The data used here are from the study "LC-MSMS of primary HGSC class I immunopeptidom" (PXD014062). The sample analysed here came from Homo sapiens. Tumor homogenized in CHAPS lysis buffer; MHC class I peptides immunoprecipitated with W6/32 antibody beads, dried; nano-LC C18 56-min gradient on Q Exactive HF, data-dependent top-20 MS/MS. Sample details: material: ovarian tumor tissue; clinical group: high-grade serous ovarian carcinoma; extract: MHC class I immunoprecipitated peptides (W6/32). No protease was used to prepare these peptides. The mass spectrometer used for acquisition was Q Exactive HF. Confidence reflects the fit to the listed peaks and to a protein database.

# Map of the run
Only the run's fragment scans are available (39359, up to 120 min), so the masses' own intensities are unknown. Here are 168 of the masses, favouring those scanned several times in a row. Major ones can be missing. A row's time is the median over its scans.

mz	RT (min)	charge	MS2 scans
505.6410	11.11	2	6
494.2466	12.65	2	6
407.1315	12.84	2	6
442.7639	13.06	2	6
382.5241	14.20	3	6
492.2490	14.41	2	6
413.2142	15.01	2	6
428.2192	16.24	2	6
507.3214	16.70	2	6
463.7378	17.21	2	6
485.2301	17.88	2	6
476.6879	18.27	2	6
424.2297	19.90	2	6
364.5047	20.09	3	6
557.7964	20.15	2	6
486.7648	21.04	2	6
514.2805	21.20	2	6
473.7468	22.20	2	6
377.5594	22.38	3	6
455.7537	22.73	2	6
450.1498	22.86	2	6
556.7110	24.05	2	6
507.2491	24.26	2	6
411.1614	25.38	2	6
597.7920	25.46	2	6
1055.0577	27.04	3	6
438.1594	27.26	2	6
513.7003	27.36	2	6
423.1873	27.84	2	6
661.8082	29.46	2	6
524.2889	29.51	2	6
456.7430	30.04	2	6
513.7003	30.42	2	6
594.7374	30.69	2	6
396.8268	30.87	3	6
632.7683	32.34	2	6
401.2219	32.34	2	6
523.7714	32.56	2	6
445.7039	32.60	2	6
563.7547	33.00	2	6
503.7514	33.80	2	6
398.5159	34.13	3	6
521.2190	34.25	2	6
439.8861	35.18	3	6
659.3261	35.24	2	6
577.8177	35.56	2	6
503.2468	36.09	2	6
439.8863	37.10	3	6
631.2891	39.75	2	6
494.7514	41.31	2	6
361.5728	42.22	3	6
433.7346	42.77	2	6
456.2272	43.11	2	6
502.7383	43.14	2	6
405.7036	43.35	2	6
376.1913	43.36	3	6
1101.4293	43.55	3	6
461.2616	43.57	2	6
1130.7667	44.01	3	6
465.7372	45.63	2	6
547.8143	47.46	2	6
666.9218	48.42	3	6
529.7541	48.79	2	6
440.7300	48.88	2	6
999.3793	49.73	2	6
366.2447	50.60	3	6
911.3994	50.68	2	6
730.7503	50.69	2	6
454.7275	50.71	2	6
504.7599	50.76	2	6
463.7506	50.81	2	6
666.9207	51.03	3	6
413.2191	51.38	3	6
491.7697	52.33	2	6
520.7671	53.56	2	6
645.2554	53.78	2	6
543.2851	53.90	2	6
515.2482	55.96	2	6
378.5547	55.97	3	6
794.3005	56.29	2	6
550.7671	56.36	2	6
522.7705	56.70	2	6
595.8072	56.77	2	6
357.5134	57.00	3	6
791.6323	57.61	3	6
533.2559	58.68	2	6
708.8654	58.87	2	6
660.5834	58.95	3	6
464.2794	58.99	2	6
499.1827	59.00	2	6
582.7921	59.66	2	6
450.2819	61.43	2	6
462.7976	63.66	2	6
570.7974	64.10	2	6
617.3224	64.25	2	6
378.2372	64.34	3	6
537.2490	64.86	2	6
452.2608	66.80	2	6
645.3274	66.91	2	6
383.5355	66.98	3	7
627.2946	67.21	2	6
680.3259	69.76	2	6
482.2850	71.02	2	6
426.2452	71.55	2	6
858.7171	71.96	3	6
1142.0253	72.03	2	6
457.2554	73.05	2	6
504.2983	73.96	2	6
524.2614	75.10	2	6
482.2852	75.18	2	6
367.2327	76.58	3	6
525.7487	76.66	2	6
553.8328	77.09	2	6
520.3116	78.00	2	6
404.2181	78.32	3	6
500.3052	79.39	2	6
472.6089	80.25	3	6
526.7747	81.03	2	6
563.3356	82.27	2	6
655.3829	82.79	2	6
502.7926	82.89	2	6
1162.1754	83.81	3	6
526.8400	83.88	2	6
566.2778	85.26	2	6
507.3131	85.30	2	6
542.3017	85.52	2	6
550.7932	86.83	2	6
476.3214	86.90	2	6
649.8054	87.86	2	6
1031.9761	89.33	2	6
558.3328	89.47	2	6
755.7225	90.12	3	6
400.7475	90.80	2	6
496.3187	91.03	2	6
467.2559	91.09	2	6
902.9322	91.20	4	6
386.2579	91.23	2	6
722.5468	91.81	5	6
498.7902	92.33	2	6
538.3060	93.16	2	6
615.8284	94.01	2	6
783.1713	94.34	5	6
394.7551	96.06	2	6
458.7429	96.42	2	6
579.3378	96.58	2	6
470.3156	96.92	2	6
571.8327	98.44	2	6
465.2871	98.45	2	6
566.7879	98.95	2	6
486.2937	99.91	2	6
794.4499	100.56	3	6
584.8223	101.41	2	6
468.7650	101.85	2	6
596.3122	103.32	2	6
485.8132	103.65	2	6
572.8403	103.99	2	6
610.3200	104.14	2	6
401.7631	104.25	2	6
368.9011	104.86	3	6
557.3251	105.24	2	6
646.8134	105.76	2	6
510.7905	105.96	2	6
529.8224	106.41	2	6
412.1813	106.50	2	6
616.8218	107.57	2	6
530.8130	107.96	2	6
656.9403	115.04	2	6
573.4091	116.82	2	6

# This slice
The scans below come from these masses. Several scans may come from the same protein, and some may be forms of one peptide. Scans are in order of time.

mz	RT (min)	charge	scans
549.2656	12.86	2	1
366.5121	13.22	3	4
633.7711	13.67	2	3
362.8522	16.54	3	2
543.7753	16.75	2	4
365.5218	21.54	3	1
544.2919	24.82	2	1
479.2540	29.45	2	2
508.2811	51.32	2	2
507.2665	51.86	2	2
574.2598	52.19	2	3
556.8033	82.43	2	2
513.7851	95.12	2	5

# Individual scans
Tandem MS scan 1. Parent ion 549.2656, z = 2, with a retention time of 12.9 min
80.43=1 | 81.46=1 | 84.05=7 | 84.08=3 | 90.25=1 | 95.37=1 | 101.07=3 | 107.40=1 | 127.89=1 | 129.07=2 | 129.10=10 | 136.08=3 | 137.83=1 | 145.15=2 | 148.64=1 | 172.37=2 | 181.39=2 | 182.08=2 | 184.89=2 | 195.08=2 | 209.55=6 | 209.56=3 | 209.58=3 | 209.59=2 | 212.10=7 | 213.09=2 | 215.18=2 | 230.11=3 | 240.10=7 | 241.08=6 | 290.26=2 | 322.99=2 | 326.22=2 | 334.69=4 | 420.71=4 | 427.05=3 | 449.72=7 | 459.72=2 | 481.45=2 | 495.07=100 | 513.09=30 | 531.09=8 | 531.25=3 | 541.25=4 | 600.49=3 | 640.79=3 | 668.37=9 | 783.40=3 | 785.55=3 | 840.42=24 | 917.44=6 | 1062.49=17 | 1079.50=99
Likeliest peptide: QEGDTTRKY
Assignment confidence: 0.99
Peak labels:
Imm-E-H2O	84.05
Imm-K-NH3	84.08
a1	101.07
Imm-Y	136.08
y1	182.08
a2	230.11
b2-H2O	240.10
b2-NH3	241.08
y5 2+	334.69
y7 2+	420.71
b8-H2O 2+	449.72
y5	668.37
y6	783.40
y7	840.42

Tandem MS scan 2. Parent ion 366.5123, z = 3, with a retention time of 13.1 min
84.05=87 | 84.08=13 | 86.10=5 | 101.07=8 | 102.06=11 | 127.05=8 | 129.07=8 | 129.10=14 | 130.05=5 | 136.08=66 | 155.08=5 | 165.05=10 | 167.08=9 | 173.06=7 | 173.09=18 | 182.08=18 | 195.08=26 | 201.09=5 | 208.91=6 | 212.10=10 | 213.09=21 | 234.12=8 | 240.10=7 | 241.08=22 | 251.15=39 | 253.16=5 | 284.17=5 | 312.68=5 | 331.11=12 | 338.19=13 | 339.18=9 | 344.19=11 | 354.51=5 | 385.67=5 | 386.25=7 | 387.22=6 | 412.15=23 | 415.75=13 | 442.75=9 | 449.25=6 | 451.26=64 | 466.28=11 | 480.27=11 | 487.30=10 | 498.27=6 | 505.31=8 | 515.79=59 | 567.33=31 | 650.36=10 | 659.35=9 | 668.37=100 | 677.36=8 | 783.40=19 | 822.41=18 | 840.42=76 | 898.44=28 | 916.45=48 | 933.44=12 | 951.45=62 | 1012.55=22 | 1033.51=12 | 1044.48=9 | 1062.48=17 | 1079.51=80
The same neutral mass as scan 1, in a different charge state and at about the same time. Recurring here: that scan's y1, y5, y6 and y7.
Likeliest peptide: QEGDTTRKY
Assignment confidence: 0.99
Peak labels:
Imm-E-H2O	84.05
Imm-K-NH3	84.08
a1	101.07
Imm-E	102.06
Imm-Y	136.08
GD internal	173.06
y1	182.08
b2-H2O	240.10
b2-NH3	241.08
y4 2+	284.17
b7-H2O 2+	385.67
TRK internal	386.25
b4-H2O	412.15
y3-NH3	449.25
y3	466.28
TTRK internal	487.30
y4	567.33
y5-H2O	650.36
y5	668.37
y6	783.40
y7-H2O	822.41
y7	840.42
b8-H2O	898.44
b8	916.45
y8-H2O	951.45

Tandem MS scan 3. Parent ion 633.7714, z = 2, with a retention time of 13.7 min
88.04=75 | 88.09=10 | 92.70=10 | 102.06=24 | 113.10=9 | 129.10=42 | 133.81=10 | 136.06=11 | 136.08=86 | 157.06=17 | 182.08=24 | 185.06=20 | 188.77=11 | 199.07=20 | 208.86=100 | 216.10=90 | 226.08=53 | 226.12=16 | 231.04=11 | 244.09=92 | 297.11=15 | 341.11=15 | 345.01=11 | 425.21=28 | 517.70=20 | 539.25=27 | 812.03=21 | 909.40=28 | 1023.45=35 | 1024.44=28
Likeliest peptide: NENNQQNKDY
Assignment confidence: 0.99
Peak labels:
Imm-D	88.04
Imm-E	102.06
Imm-Y	136.08
y1	182.08
a2	216.10
b2-H2O	226.08
b2	244.09
y2	297.11
b3-NH3	341.11
y3	425.21
y4	539.25
y7	909.40
y8	1023.45

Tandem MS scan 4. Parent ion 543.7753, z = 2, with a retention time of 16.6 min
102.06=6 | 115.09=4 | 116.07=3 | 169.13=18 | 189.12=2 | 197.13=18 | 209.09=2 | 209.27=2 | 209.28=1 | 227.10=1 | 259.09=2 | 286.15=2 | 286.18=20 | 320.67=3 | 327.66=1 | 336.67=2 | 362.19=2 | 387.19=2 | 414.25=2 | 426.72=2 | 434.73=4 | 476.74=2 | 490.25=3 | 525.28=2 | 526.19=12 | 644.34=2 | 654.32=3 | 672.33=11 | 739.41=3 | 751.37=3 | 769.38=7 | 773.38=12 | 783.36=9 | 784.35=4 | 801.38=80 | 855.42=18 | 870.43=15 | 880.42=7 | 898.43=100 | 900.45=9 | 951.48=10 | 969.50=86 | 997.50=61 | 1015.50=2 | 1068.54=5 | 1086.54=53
Likeliest peptide: REKEEEPVA
Assignment confidence: 0.99
Peak labels:
Imm-E	102.06
PV-CO internal	169.13
y2	189.12
PV internal	197.13
EP-H2O internal	209.09
EP internal	227.10
EE internal	259.09
b2	286.15
y3	286.18
b5-H2O 2+	327.66
b5 2+	336.67
b3	414.25
b8-H2O 2+	490.25
b4-H2O	525.28
a5	644.34
b5-H2O	654.32
b5	672.33
a6	773.38
b6-H2O	783.36
b6-NH3	784.35
b6	801.38
a7	870.43
b7-H2O	880.42
b7	898.43
a8	969.50
b8	997.50
precursor	1086.54

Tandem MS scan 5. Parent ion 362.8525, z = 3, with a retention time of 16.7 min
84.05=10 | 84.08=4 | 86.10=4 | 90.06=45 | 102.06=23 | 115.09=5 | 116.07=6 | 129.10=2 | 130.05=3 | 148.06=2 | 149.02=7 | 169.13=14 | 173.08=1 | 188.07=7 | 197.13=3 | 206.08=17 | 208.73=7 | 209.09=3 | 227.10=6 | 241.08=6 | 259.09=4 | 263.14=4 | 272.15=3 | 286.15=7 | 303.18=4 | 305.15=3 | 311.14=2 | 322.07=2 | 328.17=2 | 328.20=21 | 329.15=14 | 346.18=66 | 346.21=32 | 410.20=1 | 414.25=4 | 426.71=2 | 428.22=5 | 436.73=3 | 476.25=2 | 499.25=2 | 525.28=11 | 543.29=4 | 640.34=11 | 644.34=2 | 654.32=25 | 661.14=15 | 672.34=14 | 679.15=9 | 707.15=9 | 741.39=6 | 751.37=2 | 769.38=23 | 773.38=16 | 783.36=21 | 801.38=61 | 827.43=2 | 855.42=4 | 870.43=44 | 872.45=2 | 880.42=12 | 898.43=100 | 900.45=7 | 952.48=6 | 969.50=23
The same neutral mass as scan 4, at another charge and at about the same time. Recurring here: that scan's b2, b3, b5, b6 and b7.
Likeliest peptide: REKEEEPVA
Assignment confidence: 0.85
Not ruled out: ERKEEEPVA [0.10]
The order of two neighbouring residues is in doubt.
Peak labels (best match):
Imm-E-H2O	84.05
Imm-K-NH3	84.08
y1	90.06
Imm-E	102.06
b4-H2O 2+	263.14
b4 2+	272.15
b2	286.15
b3	414.25
b8 2+	499.25
b4-H2O	525.28
b4	543.29
a5	644.34
b5-H2O	654.32
b5	672.34
a6	773.38
b6-H2O	783.36
b6	801.38
a7	870.43
b7-H2O	880.42
b7	898.43

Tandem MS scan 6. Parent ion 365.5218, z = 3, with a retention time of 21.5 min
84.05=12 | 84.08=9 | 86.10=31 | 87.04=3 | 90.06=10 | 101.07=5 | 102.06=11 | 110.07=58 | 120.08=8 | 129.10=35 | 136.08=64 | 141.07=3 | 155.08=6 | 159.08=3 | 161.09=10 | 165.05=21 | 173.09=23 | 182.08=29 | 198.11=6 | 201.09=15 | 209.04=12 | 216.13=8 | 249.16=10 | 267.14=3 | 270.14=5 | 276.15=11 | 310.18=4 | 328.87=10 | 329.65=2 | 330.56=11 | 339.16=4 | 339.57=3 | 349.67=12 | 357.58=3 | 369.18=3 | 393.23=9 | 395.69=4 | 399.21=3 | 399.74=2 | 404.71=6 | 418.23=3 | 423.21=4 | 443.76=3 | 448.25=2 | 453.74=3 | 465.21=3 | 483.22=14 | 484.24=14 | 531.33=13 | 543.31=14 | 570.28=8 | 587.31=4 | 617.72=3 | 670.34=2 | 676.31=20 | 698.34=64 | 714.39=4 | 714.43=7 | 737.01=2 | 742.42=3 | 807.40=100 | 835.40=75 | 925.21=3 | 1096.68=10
Likeliest peptide: REHFQHVAA
Assignment confidence: 0.99
Peak labels:
Imm-E-H2O	84.05
y1	90.06
Imm-Q	101.07
Imm-E	102.06
Imm-H	110.07
Imm-F	120.08
y2	161.09
b5 2+	349.67
b3	423.21
b4	570.28
a5	670.34
b5	698.34
a6	807.40
b6	835.40

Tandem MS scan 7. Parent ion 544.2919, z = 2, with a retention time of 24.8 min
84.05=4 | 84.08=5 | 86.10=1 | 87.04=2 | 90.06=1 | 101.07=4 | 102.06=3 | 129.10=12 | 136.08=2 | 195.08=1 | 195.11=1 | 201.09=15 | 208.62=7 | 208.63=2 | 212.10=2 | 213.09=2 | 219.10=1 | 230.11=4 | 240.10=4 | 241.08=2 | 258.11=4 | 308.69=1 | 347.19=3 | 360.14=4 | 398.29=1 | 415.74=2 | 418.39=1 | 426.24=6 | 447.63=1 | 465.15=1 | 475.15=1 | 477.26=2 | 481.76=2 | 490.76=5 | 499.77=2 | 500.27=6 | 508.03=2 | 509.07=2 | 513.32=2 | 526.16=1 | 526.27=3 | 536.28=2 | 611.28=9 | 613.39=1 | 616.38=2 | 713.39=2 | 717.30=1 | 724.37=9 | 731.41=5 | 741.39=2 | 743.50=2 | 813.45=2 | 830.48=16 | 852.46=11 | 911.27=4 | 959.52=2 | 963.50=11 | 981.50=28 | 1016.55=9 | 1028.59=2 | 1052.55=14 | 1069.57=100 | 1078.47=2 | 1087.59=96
Likeliest peptide: QEVDRIKEA
Assignment confidence: 0.99
Peak labels:
Imm-E-H2O	84.05
Imm-K-NH3	84.08
Imm-L/I	86.10
y1	90.06
a1	101.07
Imm-E	102.06
y2-H2O	201.09
y2	219.10
a2	230.11
b2-H2O	240.10
b2-NH3	241.08
b2	258.11
y5 2+	308.69
y3	347.19
RIK internal	398.29
y7 2+	415.74
b7-H2O 2+	426.24
b8-H2O 2+	490.76
b8 2+	499.77
DRIK internal	513.32
b5-NH3	611.28
y5	616.38
y6-H2O	713.39
b6-NH3	724.37
y6	731.41
b6	741.39
y7-NH3	813.45
y7	830.48
b7-NH3	852.46
y8	959.52
b8-NH3	981.50

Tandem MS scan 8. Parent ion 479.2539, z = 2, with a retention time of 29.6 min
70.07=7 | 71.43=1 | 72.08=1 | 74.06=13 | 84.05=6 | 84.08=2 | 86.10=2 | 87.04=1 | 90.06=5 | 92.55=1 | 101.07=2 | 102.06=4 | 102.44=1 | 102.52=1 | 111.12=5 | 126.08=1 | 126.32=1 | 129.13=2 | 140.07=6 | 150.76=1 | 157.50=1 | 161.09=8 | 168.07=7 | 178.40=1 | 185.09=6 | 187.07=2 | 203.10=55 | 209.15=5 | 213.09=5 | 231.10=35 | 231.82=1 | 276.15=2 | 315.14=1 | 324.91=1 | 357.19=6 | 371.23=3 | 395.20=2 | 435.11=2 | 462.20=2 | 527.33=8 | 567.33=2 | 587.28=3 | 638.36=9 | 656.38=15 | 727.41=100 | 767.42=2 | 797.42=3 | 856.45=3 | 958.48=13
Likeliest peptide: TEAERPLAA
Assignment confidence: 0.99
Peak labels:
Imm-P	70.07
a1	74.06
Imm-E-H2O	84.05
Imm-L/I	86.10
y1	90.06
Imm-E	102.06
y2	161.09
a2	203.10
b2-H2O	213.09
b2	231.10
AER internal	357.19
y4	371.23
y5	527.33
b5	587.28
y6-H2O	638.36
y6	656.38
y7	727.41
b7	797.42
y8	856.45

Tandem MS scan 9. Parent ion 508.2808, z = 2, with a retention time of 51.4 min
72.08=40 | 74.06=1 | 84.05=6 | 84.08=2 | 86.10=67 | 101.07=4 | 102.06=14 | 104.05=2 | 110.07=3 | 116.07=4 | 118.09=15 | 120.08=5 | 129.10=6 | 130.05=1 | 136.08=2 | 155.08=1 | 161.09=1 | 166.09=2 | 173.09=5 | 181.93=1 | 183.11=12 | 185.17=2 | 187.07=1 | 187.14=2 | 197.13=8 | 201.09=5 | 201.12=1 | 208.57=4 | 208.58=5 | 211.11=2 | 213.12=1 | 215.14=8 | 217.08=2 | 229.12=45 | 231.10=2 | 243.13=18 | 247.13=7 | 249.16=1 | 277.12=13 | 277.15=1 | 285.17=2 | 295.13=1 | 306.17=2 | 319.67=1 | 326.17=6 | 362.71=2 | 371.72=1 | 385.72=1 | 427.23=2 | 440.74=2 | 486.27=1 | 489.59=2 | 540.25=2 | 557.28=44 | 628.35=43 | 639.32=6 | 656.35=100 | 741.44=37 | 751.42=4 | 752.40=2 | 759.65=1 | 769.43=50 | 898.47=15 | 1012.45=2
Likeliest peptide: QRSGQVLEV
Assignment confidence: 0.98
Peak labels:
Imm-V	72.08
Imm-E-H2O	84.05
Imm-L/I	86.10
a1	101.07
Imm-E	102.06
y1	118.09
LE-CO internal	215.14
y2-H2O	229.12
LE internal	243.13
y2	247.13
b2	285.17
b6-H2O 2+	319.67
b8-H2O 2+	440.74
b5-NH3	540.25
b5	557.28
a6	628.35
b6-NH3	639.32
b6	656.35
a7	741.44
b7-H2O	751.42
b7-NH3	752.40
b7	769.43
b8	898.47

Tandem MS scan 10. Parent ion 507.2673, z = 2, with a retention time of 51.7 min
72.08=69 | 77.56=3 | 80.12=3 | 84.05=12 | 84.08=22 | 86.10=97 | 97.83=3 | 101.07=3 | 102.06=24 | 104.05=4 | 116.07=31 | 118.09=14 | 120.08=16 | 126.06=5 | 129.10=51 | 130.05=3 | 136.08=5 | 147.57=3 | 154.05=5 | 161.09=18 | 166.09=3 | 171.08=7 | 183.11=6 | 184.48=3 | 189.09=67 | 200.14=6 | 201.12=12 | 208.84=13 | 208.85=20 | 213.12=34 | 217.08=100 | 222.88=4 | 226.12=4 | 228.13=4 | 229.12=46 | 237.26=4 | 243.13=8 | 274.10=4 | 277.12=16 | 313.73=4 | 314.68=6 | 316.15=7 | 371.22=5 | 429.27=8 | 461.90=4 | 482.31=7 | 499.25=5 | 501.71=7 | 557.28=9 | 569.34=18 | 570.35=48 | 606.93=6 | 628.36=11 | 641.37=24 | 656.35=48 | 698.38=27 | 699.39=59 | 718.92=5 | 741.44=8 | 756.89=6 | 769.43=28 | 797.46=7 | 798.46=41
Likeliest peptide: SEVESLRPP
Assignment confidence: 0.99
Peak labels:
Imm-V	72.08
Imm-E-H2O	84.05
Imm-L/I	86.10
Imm-E	102.06
y1	116.07
SL-H2O internal	183.11
a2	189.09
SL internal	201.12
y2	213.12
b2	217.08
EV internal	229.12
b3	316.15
y4	482.31
y5	569.34
y6	698.38
y7	797.46

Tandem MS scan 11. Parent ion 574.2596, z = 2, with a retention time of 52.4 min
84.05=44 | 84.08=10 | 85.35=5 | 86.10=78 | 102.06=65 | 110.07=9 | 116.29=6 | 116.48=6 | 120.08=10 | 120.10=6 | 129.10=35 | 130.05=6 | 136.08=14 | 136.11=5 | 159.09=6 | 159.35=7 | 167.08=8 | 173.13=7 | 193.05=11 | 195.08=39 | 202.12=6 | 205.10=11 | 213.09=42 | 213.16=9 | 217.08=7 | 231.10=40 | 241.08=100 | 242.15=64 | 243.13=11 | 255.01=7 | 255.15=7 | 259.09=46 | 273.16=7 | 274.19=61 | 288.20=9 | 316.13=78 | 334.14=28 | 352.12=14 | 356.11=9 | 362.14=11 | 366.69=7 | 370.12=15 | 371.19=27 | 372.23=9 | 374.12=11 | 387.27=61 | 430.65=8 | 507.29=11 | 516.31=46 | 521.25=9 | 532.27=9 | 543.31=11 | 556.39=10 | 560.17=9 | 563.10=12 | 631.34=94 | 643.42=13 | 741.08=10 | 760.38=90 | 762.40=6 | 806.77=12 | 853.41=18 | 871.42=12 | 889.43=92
Likeliest peptide: EEEEDEIRV
Assignment confidence: 0.99
Peak labels:
Imm-E-H2O	84.05
Imm-L/I	86.10
a1	102.06
a2	231.10
b2-H2O	241.08
EI internal	243.13
b2	259.09
y2	274.19
EED-H2O internal	356.11
b3-H2O	370.12
EED internal	374.12
y3	387.27
y4	516.31
y5	631.34
y6	760.38
y7-H2O	871.42
y7	889.43

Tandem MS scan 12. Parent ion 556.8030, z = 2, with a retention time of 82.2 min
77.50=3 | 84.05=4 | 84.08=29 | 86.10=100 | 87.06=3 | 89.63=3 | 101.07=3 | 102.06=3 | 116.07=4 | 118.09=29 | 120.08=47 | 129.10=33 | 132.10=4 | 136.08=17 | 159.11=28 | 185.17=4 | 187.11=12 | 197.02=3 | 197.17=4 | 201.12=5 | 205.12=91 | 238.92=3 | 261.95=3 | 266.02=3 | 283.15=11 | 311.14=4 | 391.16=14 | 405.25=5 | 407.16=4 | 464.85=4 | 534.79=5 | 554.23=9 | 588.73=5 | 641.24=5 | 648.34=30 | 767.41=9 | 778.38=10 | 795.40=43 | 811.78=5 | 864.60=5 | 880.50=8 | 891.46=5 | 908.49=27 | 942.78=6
Likeliest peptide: KIYNEFISV
Assignment confidence: 0.99
Peak labels:
Imm-E-H2O	84.05
Imm-K-NH3	84.08
Imm-L/I	86.10
Imm-N	87.06
Imm-E	102.06
y1	118.09
Imm-F	120.08
Imm-Y	136.08
y2-H2O	187.11
IS internal	201.12
y2	205.12
NEF internal	391.16
b3	405.25
YNE internal	407.16
YNEF internal	554.23
b5	648.34
a6	767.41
b6-NH3	778.38
b6	795.40
b7-NH3	891.46
b7	908.49

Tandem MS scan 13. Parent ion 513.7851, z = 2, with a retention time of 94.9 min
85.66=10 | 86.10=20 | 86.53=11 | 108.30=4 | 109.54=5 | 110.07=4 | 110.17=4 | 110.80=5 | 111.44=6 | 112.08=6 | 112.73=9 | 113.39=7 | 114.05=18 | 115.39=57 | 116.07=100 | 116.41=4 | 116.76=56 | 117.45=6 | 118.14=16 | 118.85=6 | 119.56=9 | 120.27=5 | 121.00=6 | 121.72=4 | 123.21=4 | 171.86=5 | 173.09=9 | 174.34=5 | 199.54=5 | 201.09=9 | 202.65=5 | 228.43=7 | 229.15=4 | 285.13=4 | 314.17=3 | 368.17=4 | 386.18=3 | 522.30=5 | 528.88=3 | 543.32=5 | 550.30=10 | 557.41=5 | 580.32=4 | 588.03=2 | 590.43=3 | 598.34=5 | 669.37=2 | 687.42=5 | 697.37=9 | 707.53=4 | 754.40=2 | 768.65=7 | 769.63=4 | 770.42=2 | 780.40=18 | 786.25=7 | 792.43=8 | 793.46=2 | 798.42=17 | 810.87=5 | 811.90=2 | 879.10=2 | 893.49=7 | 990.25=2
Likeliest peptide: AEIVHFTLP
Assignment confidence: 0.99
Peak labels:
Imm-L/I	86.10
Imm-H	110.07
y1	116.07
a2	173.09
b2	201.09
y2	229.15
b3	314.17
HFT-H2O internal	368.17
HFT internal	386.18
a5	522.30
b5	550.30
a6	669.37
b6	697.37
a7	770.42
b7-H2O	780.40
b7	798.42
b8-H2O	893.49

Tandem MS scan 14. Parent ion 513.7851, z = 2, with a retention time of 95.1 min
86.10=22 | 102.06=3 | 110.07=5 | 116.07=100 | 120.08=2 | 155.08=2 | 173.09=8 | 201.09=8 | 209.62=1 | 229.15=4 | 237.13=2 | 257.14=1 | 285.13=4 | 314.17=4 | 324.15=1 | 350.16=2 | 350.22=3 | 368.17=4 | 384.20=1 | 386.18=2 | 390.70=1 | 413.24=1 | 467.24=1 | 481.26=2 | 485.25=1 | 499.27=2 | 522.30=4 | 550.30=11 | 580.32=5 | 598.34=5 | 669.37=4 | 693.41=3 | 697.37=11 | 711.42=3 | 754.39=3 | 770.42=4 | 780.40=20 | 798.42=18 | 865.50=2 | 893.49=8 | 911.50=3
Same precursor as scan 13 and at about the same time. Recurring here: that scan's b2, b3, b5, b6, b7, y1 and y2.
Likeliest peptide: AEIVHFTLP
Assignment confidence: 0.99
Peak labels:
Imm-L/I	86.10
Imm-E	102.06
Imm-H	110.07
y1	116.07
Imm-F	120.08
a2	173.09
b2	201.09
y2	229.15
VH internal	237.13
HF-CO internal	257.14
HF internal	285.13
b3	314.17
IVH internal	350.22
HFT-H2O internal	368.17
VHF internal	384.20
HFT internal	386.18
b7-H2O 2+	390.70
b4	413.24
VHFT internal	485.25
HFTL internal	499.27
a5	522.30
b5	550.30
a6	669.37
b6	697.37
a7	770.42
b7-H2O	780.40
b7	798.42
b8-H2O	893.49
b8	911.50

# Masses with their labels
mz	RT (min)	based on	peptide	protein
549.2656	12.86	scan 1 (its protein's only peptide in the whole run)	QEGDTTRKY	NCOA2 (rests on one peptide)
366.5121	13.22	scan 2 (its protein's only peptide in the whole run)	QEGDTTRKY	NCOA2 (rests on one peptide)
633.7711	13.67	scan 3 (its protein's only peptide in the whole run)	NENNQQNKDY	DCDC2 (rests on one peptide)
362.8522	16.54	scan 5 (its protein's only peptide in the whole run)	REKEEEPVA	HMCES (rests on one peptide)
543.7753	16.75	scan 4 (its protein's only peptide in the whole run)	REKEEEPVA	HMCES (rests on one peptide)
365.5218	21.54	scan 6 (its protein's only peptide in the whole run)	REHFQHVAA	ADNP (rests on one peptide)
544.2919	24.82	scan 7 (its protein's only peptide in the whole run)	QEVDRIKEA	KIF5B (or a close relative) (rests on one peptide)
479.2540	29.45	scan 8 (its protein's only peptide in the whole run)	TEAERPLAA	TMEM80 (rests on one peptide)
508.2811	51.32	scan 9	QRSGQVLEV	ATP6V1B1
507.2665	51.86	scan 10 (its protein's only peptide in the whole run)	SEVESLRPP	VPS13A (rests on one peptide)
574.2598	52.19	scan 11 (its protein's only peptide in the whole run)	EEEEDEIRV	CDC42EP4 (rests on one peptide)
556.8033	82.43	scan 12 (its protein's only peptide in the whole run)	KIYNEFISV	RGS4 (rests on one peptide)
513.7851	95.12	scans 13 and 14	AEIVHFTLP	ATP6V1B1

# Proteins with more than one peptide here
- Scans 9, 13 and 14: 2 peptides of V-type proton ATPase subunit B, kidney isoform (ATP6V1B1, P15313). These scans cover residues 63-71 and 75-83 of its 513 residues.